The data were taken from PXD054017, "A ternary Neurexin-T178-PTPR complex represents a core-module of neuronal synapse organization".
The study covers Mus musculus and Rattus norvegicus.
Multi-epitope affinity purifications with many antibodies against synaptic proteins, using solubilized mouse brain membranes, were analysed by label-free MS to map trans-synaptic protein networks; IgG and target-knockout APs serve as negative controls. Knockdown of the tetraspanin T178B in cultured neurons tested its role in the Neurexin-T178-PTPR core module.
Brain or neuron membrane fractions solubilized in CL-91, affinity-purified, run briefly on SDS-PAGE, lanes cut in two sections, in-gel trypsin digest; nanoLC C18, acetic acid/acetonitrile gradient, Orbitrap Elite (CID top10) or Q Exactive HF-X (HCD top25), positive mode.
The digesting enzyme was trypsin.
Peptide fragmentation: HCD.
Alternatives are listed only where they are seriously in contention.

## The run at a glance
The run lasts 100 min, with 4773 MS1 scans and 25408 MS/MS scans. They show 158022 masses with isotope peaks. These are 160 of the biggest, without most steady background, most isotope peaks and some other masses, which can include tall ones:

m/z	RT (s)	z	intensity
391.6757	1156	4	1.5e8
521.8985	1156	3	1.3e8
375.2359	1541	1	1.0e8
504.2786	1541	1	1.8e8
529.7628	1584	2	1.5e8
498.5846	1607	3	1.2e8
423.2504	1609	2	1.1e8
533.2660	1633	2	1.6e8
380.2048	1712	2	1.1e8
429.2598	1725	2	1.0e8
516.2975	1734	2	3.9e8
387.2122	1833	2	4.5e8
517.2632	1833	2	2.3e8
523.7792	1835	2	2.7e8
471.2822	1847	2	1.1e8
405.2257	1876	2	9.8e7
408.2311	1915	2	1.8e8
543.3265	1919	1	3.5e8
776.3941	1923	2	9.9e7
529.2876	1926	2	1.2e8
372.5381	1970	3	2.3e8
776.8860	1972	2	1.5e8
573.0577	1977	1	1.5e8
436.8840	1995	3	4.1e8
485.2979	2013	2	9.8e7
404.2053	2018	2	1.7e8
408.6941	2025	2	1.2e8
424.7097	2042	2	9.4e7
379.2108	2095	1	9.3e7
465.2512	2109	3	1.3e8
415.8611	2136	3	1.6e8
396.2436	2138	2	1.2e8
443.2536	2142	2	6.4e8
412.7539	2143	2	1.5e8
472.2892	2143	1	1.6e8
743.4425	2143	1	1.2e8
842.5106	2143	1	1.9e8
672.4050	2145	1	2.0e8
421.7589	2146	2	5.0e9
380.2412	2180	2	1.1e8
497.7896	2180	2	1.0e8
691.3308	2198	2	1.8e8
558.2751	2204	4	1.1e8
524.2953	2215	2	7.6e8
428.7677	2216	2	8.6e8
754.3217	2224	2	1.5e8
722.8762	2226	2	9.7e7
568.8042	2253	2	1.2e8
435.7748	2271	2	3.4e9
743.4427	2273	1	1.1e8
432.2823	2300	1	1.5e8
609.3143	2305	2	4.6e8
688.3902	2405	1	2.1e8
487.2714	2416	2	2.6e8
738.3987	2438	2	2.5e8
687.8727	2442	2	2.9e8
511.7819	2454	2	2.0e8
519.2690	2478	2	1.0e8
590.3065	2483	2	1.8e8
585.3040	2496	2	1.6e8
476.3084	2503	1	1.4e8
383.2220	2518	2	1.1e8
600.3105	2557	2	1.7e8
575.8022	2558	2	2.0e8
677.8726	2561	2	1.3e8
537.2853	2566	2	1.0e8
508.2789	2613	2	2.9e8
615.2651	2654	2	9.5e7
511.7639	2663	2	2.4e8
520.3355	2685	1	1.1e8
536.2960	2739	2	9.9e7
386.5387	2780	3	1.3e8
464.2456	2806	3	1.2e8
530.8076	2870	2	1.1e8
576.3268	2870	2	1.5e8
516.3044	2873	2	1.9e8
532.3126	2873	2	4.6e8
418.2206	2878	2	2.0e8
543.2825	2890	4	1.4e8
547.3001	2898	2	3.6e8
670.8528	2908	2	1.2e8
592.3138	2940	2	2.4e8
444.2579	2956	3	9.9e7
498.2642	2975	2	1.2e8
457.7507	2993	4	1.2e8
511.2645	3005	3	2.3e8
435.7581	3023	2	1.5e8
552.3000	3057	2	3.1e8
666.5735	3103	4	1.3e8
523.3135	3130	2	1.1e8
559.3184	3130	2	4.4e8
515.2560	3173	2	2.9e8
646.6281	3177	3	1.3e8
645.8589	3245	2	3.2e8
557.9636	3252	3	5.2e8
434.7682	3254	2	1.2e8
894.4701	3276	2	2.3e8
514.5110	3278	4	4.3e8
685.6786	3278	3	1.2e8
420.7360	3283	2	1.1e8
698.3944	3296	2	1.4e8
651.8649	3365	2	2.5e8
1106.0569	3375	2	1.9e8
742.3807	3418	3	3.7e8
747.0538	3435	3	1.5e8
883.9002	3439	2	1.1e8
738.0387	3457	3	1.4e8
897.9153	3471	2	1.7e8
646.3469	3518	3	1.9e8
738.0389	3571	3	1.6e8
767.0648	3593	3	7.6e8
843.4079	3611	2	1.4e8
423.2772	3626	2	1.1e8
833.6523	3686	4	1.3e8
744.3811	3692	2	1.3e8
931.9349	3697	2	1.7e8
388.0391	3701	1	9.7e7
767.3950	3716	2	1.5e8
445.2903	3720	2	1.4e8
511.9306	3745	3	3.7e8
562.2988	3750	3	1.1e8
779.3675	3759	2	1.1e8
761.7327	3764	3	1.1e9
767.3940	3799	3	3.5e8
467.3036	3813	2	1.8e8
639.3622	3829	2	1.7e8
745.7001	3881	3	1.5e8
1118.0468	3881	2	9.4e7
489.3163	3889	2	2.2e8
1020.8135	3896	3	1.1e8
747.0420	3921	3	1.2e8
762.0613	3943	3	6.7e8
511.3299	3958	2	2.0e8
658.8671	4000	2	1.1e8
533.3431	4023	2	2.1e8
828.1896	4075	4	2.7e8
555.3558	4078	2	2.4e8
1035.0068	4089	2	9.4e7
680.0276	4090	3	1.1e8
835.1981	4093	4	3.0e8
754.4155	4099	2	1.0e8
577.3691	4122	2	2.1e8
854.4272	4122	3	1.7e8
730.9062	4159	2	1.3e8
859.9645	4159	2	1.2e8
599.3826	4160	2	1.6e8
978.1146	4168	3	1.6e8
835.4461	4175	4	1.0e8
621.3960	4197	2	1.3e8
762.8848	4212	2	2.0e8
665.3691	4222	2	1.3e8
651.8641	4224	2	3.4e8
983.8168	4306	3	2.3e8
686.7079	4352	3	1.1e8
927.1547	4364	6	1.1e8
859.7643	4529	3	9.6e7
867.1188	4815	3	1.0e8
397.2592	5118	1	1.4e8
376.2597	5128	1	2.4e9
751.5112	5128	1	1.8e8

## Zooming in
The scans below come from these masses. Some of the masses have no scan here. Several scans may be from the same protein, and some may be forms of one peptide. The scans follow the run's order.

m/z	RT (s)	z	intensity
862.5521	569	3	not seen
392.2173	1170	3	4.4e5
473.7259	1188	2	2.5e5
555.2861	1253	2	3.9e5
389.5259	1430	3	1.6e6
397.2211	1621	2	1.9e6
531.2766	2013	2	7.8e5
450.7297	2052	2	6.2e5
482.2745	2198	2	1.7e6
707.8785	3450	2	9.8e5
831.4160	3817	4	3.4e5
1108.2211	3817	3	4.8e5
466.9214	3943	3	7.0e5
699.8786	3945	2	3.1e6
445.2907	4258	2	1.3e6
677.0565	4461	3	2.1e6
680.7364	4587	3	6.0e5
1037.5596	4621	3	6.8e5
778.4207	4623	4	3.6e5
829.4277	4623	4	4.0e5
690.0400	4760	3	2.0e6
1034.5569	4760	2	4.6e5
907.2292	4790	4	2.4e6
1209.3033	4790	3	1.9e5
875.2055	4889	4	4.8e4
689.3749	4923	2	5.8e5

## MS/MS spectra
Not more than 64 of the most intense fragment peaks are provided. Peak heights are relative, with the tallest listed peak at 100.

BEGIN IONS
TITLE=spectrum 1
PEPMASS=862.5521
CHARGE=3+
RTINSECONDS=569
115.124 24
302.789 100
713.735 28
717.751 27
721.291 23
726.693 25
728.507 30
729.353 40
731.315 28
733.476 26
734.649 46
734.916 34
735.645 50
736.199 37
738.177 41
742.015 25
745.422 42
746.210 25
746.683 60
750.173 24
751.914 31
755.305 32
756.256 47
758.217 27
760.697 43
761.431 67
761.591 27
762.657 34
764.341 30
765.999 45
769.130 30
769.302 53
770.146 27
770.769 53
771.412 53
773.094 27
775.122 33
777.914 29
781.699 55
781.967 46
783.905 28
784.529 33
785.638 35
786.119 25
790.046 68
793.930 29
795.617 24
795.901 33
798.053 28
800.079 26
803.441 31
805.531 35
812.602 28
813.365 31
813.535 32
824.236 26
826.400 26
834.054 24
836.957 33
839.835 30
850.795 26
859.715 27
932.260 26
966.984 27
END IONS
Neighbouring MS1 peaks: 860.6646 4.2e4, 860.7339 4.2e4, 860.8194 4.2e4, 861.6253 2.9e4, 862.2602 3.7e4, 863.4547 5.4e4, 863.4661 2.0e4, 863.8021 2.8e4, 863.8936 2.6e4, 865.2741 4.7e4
Interpretation: no confident match

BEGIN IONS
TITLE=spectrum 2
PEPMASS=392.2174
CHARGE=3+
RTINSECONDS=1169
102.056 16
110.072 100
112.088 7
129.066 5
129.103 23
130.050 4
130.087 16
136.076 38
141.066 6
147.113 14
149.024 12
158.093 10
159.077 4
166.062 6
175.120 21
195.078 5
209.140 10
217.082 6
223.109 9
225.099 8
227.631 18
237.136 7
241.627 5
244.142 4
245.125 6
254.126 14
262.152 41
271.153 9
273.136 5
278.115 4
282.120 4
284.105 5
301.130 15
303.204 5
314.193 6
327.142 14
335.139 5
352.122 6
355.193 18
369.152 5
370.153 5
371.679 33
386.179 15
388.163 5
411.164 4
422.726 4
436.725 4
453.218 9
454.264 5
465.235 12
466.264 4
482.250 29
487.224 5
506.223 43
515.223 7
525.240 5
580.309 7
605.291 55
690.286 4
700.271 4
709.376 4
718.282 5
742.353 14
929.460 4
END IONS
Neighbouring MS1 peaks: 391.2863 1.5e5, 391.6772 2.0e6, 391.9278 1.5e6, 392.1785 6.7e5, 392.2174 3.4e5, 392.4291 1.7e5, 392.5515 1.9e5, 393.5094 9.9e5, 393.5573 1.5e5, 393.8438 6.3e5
Interpretation: SRTHINYGVK
How sure: 0.99
Peak identities:
110.072: imm(H)
112.088: imm(R-17)
129.103: y1-18
130.087: y1-17
136.076: imm(Y)
147.113: y1
241.627: b4^2
244.142: b2
303.204: y3
335.139: internal-NYG
355.193: b6^2
436.725: b7^2
465.235: b8^2
466.264: y4
482.250: b4
580.309: y5
709.376: b6
929.460: b8

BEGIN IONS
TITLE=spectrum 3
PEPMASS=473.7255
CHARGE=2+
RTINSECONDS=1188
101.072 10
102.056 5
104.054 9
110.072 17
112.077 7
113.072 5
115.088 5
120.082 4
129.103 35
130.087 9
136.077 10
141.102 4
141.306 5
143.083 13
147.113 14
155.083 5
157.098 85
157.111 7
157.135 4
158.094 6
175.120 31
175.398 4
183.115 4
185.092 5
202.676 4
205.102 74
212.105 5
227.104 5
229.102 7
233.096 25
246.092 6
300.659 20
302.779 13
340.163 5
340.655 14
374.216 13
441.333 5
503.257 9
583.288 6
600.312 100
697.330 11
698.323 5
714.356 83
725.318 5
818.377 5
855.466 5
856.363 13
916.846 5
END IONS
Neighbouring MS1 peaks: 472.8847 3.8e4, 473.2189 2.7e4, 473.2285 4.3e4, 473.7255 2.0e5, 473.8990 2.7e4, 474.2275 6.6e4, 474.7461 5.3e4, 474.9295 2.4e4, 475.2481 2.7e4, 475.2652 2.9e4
Interpretation: TMNPEQAR
How sure: 0.99
Peak identities:
101.072: imm(Q)
102.056: imm(E)
104.054: imm(M)
158.094: y1-17
175.120: y1
205.102: a2
212.105: internal-NP
227.104: internal-PE
233.096: b2
246.092: internal-MN
300.659: y5^2
374.216: y3
503.257: y4
583.288: y5-17
600.312: y5
697.330: y6-17
714.356: y6

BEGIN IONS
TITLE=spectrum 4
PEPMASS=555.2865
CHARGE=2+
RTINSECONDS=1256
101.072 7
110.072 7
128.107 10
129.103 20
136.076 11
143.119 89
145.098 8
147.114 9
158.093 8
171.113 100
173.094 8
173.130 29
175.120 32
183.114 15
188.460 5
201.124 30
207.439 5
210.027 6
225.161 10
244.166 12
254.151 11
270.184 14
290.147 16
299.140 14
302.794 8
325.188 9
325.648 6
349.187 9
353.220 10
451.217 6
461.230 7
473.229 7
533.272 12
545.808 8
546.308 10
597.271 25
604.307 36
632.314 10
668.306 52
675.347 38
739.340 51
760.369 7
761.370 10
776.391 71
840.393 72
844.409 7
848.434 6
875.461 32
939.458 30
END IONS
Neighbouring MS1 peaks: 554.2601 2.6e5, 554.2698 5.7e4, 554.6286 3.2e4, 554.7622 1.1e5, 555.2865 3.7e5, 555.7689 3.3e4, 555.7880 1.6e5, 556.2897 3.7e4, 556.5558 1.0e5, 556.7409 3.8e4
Interpretation: AVVTAATM(ox)SSR
How sure: 0.99
Peak identities:
143.119: a2
145.098: internal-TA-28
158.093: y1-17
171.113: b2
173.094: internal-TA
173.130: internal-VT-28
175.120: y1
183.114: internal-VT-18
201.124: internal-VT
270.184: b3
299.140: y5^2
325.648: y6-18^2
349.187: y3
353.220: b4-18
461.230: y9-18^2
533.272: y5-64
597.271: y5
604.307: y6-64
668.306: y6
675.347: y7-64
739.340: y7
776.391: y8-64
840.393: y8
848.434: b9
875.461: y9-64
939.458: y9

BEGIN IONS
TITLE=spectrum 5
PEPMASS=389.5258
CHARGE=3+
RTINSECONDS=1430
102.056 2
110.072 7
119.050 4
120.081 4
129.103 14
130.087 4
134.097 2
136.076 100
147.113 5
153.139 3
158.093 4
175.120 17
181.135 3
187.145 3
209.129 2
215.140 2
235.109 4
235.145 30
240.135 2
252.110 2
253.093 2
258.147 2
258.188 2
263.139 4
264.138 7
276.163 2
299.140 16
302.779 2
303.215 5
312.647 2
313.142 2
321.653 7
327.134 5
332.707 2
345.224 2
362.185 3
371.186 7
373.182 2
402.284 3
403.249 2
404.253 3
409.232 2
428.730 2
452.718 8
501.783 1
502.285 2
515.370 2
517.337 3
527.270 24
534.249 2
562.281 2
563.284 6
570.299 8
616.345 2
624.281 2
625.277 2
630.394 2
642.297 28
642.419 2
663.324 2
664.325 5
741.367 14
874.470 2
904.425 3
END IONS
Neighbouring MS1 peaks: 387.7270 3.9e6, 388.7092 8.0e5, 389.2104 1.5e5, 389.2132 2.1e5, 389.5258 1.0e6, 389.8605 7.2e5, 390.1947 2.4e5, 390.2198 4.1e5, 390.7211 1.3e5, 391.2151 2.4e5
Interpretation: VYYVDHNTR
How sure: 0.99
Peak identities:
110.072: imm(H)
136.076: imm(Y)
158.093: y1-17
175.120: y1
235.145: a2
252.110: internal-HN
253.093: internal-DH
263.139: b2
264.138: y4^2
276.163: y2
299.140: internal-YY-28
312.647: y5-18^2
313.142: y5-17^2
321.653: y5^2
327.134: internal-YY
362.185: y6-18^2
371.186: y6^2
373.182: y3-17
452.718: y7^2
527.270: y4
534.249: y8^2
624.281: y5-18
625.277: y5-17
642.297: y5
741.367: y6
904.425: y7

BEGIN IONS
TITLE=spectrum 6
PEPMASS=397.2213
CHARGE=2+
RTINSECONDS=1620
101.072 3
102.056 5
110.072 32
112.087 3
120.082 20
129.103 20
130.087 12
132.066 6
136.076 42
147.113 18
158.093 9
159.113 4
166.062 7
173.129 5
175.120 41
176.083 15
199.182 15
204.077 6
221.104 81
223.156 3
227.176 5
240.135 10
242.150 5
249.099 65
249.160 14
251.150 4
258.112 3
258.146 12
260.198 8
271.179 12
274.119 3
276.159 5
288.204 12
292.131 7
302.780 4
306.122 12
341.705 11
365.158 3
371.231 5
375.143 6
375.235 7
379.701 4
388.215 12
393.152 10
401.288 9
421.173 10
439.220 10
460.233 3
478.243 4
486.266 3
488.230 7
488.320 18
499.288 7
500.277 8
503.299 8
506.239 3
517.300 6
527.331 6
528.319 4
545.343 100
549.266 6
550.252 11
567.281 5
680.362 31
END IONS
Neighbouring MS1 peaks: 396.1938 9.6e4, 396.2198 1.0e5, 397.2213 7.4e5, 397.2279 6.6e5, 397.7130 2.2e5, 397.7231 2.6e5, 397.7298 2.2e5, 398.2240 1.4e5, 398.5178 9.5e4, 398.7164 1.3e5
Interpretation: (pyro)-QHGSILR
How sure: 0.99
Peak identities:
101.072: imm(Q)
110.072: imm(H)
112.087: imm(R-17)
158.093: y1-17
175.120: y1
199.182: internal-IL-28
221.104: a2
227.176: internal-IL
240.135: internal-GSI-18
249.099: b2
258.146: internal-GSI
271.179: y2-17
288.204: y2
306.122: b3
341.705: y6^2
365.158: a4
371.231: internal-GSIL
375.143: b4-18
388.215: p-18^2
393.152: b4
401.288: y3
478.243: a5
488.230: b5-18
488.320: y4
506.239: b5
527.331: y5-18
528.319: y5-17
545.343: y5

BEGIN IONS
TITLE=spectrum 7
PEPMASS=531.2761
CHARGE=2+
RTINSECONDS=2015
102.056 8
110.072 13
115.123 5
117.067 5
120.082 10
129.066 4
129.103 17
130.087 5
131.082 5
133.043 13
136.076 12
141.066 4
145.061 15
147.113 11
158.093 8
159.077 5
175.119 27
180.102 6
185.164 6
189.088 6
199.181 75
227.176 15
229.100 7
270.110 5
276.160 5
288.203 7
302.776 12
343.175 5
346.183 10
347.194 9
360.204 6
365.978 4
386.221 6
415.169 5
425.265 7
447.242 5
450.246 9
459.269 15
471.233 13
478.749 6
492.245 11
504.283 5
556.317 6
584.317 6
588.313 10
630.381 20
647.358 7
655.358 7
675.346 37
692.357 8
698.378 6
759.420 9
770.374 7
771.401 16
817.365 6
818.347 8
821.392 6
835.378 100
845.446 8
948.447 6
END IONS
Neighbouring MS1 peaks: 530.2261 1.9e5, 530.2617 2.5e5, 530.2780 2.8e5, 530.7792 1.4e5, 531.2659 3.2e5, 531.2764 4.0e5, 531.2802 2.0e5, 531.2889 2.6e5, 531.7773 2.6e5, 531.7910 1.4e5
Interpretation: LIC(cam)SELNGR
How sure: 0.99
Peak identities:
102.056: imm(E)
133.043: imm(C(cam))
158.093: y1-17
175.119: y1
199.181: a2
227.176: b2
346.183: y3
459.269: y4
588.313: y5
675.346: y6
817.365: y7-18
818.347: y7-17
835.378: y7

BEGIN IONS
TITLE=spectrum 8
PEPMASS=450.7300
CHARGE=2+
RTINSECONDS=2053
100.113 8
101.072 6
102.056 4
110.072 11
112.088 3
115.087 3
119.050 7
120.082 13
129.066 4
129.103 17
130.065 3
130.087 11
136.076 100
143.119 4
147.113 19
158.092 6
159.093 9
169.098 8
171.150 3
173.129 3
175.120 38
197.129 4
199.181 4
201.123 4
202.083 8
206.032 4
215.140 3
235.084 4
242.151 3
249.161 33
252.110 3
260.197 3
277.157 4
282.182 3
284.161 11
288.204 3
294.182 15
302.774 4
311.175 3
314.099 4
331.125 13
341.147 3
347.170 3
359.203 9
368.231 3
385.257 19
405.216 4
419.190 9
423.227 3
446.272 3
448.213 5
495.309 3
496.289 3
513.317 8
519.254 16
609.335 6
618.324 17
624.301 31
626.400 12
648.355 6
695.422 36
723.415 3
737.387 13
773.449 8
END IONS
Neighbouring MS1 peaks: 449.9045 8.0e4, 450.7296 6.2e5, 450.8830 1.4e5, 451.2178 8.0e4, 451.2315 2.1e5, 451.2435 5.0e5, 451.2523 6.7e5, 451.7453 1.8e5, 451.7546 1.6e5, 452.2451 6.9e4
Interpretation: YLSNEFK
How sure: 0.99
Peak identities:
102.056: imm(E)
120.082: imm(F)
129.103: y1-18
130.087: y1-17
136.076: imm(Y)
147.113: y1
173.129: internal-LS-28
201.123: internal-LS
202.083: internal-SN
249.161: a2
277.157: b2
294.182: y2
331.125: internal-SNE
405.216: y3-18
423.227: y3
519.254: y4-18
624.301: y5
737.387: y6

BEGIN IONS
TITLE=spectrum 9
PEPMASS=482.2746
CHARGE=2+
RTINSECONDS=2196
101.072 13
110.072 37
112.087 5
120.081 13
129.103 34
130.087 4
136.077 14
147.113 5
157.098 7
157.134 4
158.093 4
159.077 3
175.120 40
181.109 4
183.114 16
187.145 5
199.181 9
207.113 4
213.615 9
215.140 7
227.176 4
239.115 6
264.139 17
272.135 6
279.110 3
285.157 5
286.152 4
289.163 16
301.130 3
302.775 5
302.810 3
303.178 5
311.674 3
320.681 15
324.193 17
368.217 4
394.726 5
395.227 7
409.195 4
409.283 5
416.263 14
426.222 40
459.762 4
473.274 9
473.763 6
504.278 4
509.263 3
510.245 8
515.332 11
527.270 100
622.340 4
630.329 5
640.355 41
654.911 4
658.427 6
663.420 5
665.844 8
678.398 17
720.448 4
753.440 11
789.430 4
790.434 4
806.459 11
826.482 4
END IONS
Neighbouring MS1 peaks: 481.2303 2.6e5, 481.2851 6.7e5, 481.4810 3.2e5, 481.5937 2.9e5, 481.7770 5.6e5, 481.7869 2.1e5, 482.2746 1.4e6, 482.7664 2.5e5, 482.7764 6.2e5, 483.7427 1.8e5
Interpretation: (pyro)-QVLLTHNR
How sure: 0.99
Peak identities:
101.072: imm(Q)
110.072: imm(H)
112.087: imm(R-17)
158.093: y1-17
175.120: y1
183.114: a2
187.145: internal-LT-28
199.181: internal-LL-28
215.140: internal-LT
227.176: internal-LL
239.115: internal-TH
264.139: y4^2
272.135: y2-17
289.163: y2
311.674: y5-18^2
320.681: y5^2
324.193: b3
368.217: y6-18^2
409.195: y3-17
426.222: y3
473.763: p-17^2
509.263: y4-18
510.245: y4-17
527.270: y4
622.340: y5-18
640.355: y5
753.440: y6
789.430: b7
790.434: b7 isotope

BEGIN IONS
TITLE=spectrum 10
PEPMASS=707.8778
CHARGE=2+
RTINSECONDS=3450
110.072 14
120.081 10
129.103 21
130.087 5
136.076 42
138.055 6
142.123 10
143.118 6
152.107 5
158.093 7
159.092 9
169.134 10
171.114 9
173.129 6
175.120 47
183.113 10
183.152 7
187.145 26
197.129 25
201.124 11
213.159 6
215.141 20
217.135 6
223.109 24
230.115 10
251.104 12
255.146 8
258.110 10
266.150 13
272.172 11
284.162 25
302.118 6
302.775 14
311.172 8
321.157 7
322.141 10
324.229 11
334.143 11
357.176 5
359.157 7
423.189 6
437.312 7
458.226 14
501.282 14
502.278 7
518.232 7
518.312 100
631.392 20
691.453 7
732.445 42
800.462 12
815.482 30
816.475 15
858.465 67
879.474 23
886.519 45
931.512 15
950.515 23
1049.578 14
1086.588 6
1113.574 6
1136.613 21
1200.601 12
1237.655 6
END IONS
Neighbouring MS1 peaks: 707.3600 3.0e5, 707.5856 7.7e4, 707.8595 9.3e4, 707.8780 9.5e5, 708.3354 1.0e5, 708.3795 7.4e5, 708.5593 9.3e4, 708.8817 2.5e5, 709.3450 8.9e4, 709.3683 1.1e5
Interpretation: LTSYAM(ox)TIPFVR
How sure: 0.99
Peak identities:
120.081: imm(F)
136.076: imm(Y)
158.093: y1-17
175.120: y1
187.145: a2
197.129: b2-18
215.141: b2
223.109: internal-SY-28
251.104: internal-SY
284.162: b3-18
322.141: internal-SYA
423.189: internal-TSYA
501.282: y4-17
518.312: y4
631.392: y5
732.445: y6
815.482: y7-64
879.474: y7
886.519: y8-64
950.515: y8
1049.578: y9-64
1113.574: y9
1136.613: y10-64
1200.601: y10
1237.655: y11-64

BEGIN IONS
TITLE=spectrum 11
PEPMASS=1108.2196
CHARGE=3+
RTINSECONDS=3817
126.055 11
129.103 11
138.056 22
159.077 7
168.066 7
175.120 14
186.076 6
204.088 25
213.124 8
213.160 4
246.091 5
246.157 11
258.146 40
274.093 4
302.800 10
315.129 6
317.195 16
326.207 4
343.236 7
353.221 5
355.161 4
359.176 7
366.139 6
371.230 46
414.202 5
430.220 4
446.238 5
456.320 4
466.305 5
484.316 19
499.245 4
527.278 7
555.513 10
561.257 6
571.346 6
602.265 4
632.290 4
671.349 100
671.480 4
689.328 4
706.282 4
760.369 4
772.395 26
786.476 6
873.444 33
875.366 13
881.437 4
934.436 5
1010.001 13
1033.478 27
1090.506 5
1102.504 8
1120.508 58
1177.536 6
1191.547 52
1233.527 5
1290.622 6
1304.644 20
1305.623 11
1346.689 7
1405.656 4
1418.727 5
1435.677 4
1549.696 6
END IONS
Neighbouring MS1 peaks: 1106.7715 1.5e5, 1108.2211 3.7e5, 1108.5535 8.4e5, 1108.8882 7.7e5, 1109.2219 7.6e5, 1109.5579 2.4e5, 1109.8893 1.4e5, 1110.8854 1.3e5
Interpretation: SAVLISSKPGC(cam)FVAGADINMLASC(cam)TTPQEAAR
How sure: 0.99
Peak identities:
159.077: b2
175.120: y1
213.160: internal-VL
246.091: internal-NM
246.157: y2
258.146: b3
315.129: internal-AGAD
317.195: y3
343.236: a4
353.221: b4-18
355.161: internal-PQE
359.176: internal-INM
371.230: b4
414.202: internal-ADIN
446.238: y4
456.320: a5
466.305: b5-18
484.316: b5
571.346: b6
632.290: internal-PGC(cam)FVA
671.349: y6
772.395: y7
786.476: b8
873.444: y8
1010.001: b20^2
1033.478: y9
1102.504: y10-18
1120.508: y10
1191.547: y11
1304.644: y12
1435.677: y13
1549.696: y14

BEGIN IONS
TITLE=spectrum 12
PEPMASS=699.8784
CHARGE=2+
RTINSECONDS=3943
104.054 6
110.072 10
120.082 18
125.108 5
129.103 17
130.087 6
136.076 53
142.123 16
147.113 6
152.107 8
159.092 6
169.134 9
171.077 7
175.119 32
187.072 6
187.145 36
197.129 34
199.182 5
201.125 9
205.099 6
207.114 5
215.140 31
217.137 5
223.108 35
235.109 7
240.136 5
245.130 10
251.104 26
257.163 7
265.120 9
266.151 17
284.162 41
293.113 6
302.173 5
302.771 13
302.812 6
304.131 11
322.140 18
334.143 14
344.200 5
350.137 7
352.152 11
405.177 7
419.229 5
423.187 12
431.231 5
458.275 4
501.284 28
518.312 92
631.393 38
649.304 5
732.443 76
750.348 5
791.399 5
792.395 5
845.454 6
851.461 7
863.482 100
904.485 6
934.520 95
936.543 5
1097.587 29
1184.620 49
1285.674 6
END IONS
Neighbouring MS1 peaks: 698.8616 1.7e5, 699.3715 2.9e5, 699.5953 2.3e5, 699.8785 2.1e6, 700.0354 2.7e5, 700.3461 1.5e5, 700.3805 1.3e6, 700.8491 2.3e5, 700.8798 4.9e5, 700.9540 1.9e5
Relative to scan 10, the neutral mass is about 16.00 Da lighter. Shared peaks include scan 10's b2, y1, y4, y5 and y6. Shifted by that mass: scan 10's y7 to 863.482, y8 to 934.520, y9 to 1097.587, y10 to 1184.620.
Interpretation: LTSYAMTIPFVR
How sure: 0.99
Peak identities:
104.054: imm(M)
120.082: imm(F)
136.076: imm(Y)
175.119: y1
187.145: a2
197.129: b2-18
207.114: internal-YA-28
215.140: b2
223.108: internal-SY-28
235.109: internal-YA
245.130: internal-PF
251.104: internal-SY
257.163: y2-17
284.162: b3-18
302.173: b3
304.131: internal-SYA-18
322.140: internal-SYA
334.143: internal-TSY-18
344.200: internal-PFV
352.152: internal-TSY
423.187: internal-TSYA
501.284: y4-17
518.312: y4
631.393: y5
649.304: b6-18
732.443: y6
750.348: b7-18
863.482: y7
934.520: y8
1097.587: y9
1184.620: y10
1285.674: y11

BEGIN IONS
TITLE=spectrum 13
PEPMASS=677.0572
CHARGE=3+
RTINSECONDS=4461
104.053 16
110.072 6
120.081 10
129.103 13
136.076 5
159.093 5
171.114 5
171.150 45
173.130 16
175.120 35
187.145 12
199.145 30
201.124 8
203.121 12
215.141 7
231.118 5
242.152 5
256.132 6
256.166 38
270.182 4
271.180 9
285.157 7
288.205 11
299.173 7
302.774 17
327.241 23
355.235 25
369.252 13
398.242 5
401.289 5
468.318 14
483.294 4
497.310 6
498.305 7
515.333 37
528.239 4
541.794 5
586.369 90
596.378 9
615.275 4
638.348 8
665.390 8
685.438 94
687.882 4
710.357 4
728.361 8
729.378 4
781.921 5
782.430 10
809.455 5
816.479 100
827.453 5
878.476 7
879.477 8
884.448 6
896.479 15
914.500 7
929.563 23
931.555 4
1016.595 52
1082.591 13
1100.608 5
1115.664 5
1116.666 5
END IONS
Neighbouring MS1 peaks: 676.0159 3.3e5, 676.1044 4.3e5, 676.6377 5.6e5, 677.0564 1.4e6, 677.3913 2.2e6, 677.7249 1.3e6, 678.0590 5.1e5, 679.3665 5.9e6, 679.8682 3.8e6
Interpretation: VVGVIGASGSSVSIMVANILR
How sure: 0.99
Peak identities:
104.053: imm(M)
171.114: internal-IG
171.150: a2
173.130: internal-SI-28
175.120: y1
199.145: b2
201.124: internal-SI
203.121: internal-MV-28
231.118: internal-MV
242.152: internal-IGA
256.166: b3
270.182: internal-GVI
271.180: y2-17
285.157: internal-VAN
288.205: y2
299.173: internal-ANI
327.241: a4
355.235: b4
369.252: internal-VGVI
398.242: internal-VANI
401.289: y3
468.318: b5
498.305: y4-17
515.333: y4
586.369: y5
596.378: b7
685.438: y6
809.455: b10-18
816.479: y7
896.479: b11-18
914.500: b11
929.563: y8
1016.595: y9
1082.591: b13-18
1100.608: b13
1115.664: y10
1116.666: y10 isotope

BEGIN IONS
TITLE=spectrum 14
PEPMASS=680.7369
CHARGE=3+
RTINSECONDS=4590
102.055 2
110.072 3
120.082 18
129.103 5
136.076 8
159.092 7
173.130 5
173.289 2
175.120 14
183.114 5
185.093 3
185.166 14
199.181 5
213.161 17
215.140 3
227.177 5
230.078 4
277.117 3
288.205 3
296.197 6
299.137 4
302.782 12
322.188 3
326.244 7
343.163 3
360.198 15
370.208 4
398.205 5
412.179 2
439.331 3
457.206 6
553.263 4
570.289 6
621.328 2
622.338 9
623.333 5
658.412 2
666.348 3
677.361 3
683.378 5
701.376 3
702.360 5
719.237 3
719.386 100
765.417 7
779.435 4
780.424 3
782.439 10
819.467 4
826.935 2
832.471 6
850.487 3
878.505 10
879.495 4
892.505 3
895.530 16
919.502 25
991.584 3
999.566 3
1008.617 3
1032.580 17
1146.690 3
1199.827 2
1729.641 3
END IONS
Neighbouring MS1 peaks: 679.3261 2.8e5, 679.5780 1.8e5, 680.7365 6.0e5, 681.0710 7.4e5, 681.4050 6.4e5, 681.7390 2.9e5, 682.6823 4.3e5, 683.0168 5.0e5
Interpretation: VLILNDNLLLSLPSNVFR
How sure: 0.99
Peak identities:
120.082: imm(F)
175.120: y1
185.093: internal-PS
185.166: a2
199.181: internal-LI-28
213.161: b2
227.177: internal-LI
230.078: internal-ND
299.137: internal-PSN
322.188: y2
326.244: b3
343.163: internal-LND
360.198: y6^2
398.205: internal-PSNV
439.331: b4
457.206: internal-LNDN
622.338: y5
701.376: y6-18
702.360: y6-17
719.386: y6
765.417: b7-17
782.439: b7
832.471: y7
878.505: b8-17
895.530: b8
919.502: y8
991.584: b9-17
1008.617: b9
1032.580: y9

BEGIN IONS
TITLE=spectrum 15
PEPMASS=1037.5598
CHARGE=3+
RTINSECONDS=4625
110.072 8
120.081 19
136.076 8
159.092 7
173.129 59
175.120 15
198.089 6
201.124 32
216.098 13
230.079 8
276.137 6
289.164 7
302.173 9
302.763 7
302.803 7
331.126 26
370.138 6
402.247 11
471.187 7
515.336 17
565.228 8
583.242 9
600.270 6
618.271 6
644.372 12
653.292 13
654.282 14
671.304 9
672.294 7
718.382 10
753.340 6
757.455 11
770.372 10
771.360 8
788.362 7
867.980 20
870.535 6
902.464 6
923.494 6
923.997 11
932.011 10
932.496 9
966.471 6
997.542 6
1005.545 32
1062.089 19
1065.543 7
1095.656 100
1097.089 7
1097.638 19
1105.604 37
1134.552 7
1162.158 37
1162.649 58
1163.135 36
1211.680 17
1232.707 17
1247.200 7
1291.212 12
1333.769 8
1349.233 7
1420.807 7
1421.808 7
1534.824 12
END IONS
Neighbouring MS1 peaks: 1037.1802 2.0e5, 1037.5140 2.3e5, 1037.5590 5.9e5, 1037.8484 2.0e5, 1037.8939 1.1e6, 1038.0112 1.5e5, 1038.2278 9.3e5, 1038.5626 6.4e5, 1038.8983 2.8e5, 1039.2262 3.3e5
Interpretation: SITNDSAVLSLFQSINSTHPQLLELLNR
How sure: 0.99
Peak identities:
110.072: imm(H)
120.081: imm(F)
173.129: a2
175.120: y1
198.089: internal-TN-18
201.124: b2
216.098: internal-TN
230.079: internal-ND
276.137: internal-FQ
289.164: y2
302.173: b3
331.126: internal-TND
402.247: y3
515.336: y4
600.270: b6-18
618.271: b6
644.372: y5
671.304: b7-18
672.294: b7-17
757.455: y6
770.372: b8-18
771.360: b8-17
867.980: y15^2
870.535: y7
923.494: y16-17^2
923.997: y16-17^2 isotope
932.011: y16^2
1005.545: y17^2
1062.089: y18^2
1095.656: y9
1097.089: y19-17^2
1105.604: y19^2
1162.158: y20^2
1211.680: y21^2
1232.707: y10
1247.200: y22^2
1333.769: y11
1420.807: y12
1421.808: y12 isotope
1534.824: y13

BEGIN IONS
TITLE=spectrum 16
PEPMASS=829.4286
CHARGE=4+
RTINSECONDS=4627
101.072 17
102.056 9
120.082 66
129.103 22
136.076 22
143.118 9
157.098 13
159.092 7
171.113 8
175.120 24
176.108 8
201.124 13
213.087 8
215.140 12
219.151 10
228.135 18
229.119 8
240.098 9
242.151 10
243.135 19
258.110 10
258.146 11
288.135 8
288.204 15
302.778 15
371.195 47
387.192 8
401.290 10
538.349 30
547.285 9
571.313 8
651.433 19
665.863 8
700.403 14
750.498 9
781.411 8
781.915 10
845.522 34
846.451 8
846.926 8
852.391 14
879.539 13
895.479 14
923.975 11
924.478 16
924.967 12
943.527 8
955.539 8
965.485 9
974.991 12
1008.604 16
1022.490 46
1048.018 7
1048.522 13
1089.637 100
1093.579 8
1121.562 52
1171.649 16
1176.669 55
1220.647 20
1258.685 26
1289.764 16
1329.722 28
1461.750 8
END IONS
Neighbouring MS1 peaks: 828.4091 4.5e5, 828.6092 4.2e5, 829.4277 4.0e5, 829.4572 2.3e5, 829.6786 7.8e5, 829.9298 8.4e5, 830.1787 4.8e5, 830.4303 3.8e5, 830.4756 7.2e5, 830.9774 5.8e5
Interpretation: GIEVNHSDLGVVFTGVETMASYEEVLHLLR
How sure: 0.99
Peak identities:
102.056: imm(E)
120.082: imm(F)
129.103: internal-GV-28
136.076: imm(Y)
143.118: a2
157.098: internal-GV
171.113: b2
175.120: y1
201.124: internal-EV-28
215.140: internal-IE-28
229.119: internal-EV
243.135: internal-IE
258.146: internal-TGV
288.204: y2
387.192: internal-TGVE
401.290: y3
538.349: y4
651.433: y5
750.498: y6
781.411: y13^2
781.915: y13^2 isotope
852.391: b8
879.539: y7
895.479: y15^2
923.975: y16^2
924.478: y16^2 isotope
965.485: b9
1008.604: y8
1022.490: b10
1048.018: y18^2
1048.522: y18^2 isotope
1121.562: b11
1171.649: y9
1220.647: b12
1258.685: y10
1329.722: y11

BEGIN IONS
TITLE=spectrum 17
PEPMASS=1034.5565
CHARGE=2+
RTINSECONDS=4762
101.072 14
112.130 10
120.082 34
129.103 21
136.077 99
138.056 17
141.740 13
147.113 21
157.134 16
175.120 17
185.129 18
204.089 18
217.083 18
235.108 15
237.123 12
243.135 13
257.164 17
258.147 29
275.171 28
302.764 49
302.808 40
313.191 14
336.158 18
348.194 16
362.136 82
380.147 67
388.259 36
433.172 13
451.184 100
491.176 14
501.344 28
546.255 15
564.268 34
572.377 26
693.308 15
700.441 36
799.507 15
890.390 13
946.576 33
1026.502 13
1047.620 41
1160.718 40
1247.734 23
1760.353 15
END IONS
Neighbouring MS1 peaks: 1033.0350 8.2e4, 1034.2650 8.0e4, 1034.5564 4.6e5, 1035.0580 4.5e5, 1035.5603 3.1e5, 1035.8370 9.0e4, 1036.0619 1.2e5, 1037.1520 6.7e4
Interpretation: DTYALEQSLTFVQALIQK
How sure: 0.99
Peak identities:
101.072: imm(Q)
120.082: imm(F)
129.103: y1-18
136.077: imm(Y)
147.113: y1
157.134: internal-AL-28
185.129: internal-AL
217.083: b2
235.108: internal-YA
243.135: internal-LE
257.164: y2-18
258.147: y2-17
275.171: y2
336.158: internal-TYA
348.194: internal-YAL
362.136: b3-18
380.147: b3
388.259: y3
433.172: b4-18
451.184: b4
501.344: y4
546.255: b5-18
564.268: b5
572.377: y5
693.308: b6
700.441: y6
799.507: y7
890.390: b8-18
946.576: y8
1047.620: y9
1160.718: y10
1247.734: y11

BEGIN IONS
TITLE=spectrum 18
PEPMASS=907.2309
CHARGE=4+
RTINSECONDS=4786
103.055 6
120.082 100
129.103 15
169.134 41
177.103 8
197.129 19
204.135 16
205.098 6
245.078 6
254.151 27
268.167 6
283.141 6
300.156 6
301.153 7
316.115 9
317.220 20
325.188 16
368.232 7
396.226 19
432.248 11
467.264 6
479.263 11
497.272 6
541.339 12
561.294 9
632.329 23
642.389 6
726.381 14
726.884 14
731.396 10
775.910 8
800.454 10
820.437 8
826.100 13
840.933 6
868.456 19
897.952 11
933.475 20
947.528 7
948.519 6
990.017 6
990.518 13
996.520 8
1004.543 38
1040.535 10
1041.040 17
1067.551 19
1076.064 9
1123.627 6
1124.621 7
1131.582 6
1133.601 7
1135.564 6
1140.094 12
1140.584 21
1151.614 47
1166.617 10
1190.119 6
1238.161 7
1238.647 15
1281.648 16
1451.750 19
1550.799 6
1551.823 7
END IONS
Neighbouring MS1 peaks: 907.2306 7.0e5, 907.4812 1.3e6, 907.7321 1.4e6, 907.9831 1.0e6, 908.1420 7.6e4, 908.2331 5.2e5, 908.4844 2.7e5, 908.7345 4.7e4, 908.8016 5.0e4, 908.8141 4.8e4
Interpretation: KLDALTTGFGFPVGAATLADEVGIDVAQHVAEDLGK
How sure: 0.99
Peak identities:
120.082: imm(F)
129.103: y1-18
169.134: internal-PV-28
177.103: internal-GF-28
197.129: internal-PV
204.135: y2
205.098: internal-GF
245.078: internal-DE
254.151: internal-PVG
300.156: internal-LDA
301.153: internal-GAAT
316.115: internal-ADE
317.220: y3
325.188: internal-PVGA
396.226: internal-PVGAA
432.248: y4
497.272: internal-PVGAAT
541.339: b5
561.294: y5
632.329: y6
642.389: b6
726.381: y14^2
726.884: y14^2 isotope
731.396: y7
775.910: y15^2
800.454: b8
868.456: y8
897.952: y17^2
933.475: y18^2
947.528: b9
990.017: y19^2
990.518: y19^2 isotope
996.520: y9
1004.543: b10
1040.535: y20^2
1041.040: y20^2 isotope
1067.551: y10
1076.064: y21^2
1123.627: a11
1124.621: a11 isotope
1131.582: y23-17^2
1133.601: b11-18
1140.094: y23^2
1151.614: b11
1166.617: y11
1238.161: y25^2
1281.648: y12
1451.750: y14
1550.799: y15

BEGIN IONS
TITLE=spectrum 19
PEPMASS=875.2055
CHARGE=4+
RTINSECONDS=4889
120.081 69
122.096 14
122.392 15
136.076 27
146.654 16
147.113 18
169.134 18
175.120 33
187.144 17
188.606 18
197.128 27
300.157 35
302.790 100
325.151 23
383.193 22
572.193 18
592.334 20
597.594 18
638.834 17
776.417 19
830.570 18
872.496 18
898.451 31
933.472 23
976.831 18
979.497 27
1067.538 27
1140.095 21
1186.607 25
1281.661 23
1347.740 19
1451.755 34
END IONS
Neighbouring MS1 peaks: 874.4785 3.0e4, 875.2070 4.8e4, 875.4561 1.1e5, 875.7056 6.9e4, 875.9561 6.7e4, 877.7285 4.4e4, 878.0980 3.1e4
Relative to scan 18, the neutral mass is about 128.10 Da lighter. The peaks in common include that scan's y10, y12, y14, y18^2 and y23^2.
Interpretation: LDALTTGFGFPVGAATLADEVGIDVAQHVAEDLGK
How sure: 0.60
Peak identities:
120.081: imm(F)
147.113: y1
300.157: b3
933.472: y18^2
979.497: y9-17
1067.538: y10
1140.095: y23^2
1281.661: y12
1451.755: y14

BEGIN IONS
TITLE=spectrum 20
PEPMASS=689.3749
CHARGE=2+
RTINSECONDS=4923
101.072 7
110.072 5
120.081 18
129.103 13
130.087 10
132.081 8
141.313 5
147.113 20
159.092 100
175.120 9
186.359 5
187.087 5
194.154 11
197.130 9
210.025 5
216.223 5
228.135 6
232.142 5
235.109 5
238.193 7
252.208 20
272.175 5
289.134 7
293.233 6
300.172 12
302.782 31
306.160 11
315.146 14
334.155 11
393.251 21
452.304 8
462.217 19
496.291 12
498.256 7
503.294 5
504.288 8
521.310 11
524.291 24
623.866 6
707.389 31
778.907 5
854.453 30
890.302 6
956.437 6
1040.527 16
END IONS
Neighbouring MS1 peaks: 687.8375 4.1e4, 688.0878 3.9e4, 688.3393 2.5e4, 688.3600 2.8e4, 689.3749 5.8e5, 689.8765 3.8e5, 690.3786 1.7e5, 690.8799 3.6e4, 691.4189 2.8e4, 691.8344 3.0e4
Interpretation: (pyro)-QIIWFWQFVK
How sure: 0.99
Peak identities:
101.072: imm(Q)
120.081: imm(F)
129.103: y1-18
130.087: y1-17
147.113: y1
159.092: imm(W)
197.130: a2
272.175: internal-IW-28
300.172: internal-IW
306.160: internal-WF-28
315.146: internal-WQ
334.155: internal-WF
393.251: y3
462.217: internal-FWQ
496.291: a4
504.288: y4-17
521.310: y4
524.291: b4
707.389: y5
854.453: y6
1040.527: y7

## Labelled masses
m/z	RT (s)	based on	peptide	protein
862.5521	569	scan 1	unknown	-
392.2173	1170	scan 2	SRTHINYGVK	Hadha
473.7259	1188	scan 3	TMNPEQAR	Grm7
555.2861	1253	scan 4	AVVTAATM(ox)SSR	Grm7
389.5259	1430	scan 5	VYYVDHNTR	Wwp1
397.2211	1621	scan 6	(pyro)-QHGSILR	Clstn1
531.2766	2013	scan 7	LIC(cam)SELNGR	Clstn1
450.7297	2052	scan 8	YLSNEFK	Clstn1
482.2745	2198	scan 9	(pyro)-QVLLTHNR	Wwp1
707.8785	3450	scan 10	LTSYAM(ox)TIPFVR	Hadha
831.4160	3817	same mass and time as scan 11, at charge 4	SAVLISSKPGC(cam)FVAGADINMLASC(cam)TTPQEAAR	Hadha
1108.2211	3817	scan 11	SAVLISSKPGC(cam)FVAGADINMLASC(cam)TTPQEAAR	Hadha
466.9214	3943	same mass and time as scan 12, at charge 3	LTSYAMTIPFVR	Hadha
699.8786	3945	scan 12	LTSYAMTIPFVR	Hadha
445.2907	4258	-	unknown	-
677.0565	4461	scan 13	VVGVIGASGSSVSIMVANILR	Grm7 (or a close relative)
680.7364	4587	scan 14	VLILNDNLLLSLPSNVFR	Slitrk2
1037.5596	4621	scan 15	SITNDSAVLSLFQSINSTHPQLLELLNR	Hgs
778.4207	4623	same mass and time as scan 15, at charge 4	SITNDSAVLSLFQSINSTHPQLLELLNR	Hgs
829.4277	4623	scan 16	GIEVNHSDLGVVFTGVETMASYEEVLHLLR	Clstn1
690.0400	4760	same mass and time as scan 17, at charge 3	DTYALEQSLTFVQALIQK	Grm7
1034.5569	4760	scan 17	DTYALEQSLTFVQALIQK	Grm7
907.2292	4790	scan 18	KLDALTTGFGFPVGAATLADEVGIDVAQHVAEDLGK	Hadha
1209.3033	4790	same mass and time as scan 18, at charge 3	KLDALTTGFGFPVGAATLADEVGIDVAQHVAEDLGK	Hadha
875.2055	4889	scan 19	LDALTTGFGFPVGAATLADEVGIDVAQHVAEDLGK (uncertain)	Hadha, if the peptide is right
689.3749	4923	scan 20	(pyro)-QIIWFWQFVK	Wwp1

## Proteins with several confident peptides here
- Scans 2, 10, 11, 12 and 18: 4 peptides of Trifunctional enzyme subunit alpha, mitochondrial (Hadha, Q64428, Rattus norvegicus). These scans cover residues 37-46, 87-118, 268-279 and 570-605 of its 763 residues. Scan 19 may belong here too.
- Scans 3, 4, 13 and 17: 4 peptides of Metabotropic glutamate receptor 7 (Grm7, Q68ED2, Mus musculus). These scans cover residues 112-129, 150-170, 737-744 and 865-875 of its 915 residues. 1 of the peptides could also come from a close relative.
- Scans 5, 9 and 20: 3 peptides of NEDD4-like E3 ubiquitin-protein ligase WWP1 (Wwp1, Q8BZZ3, Mus musculus). These scans cover residues 103-110, 393-401 and 823-832 of its 918 residues.
- Scans 6, 7, 8 and 16: 4 peptides of Calsyntenin-1 (Clstn1, Q6Q0N0, Rattus norvegicus). These scans cover residues 168-174, 718-747 and 763-778 of its 952 residues.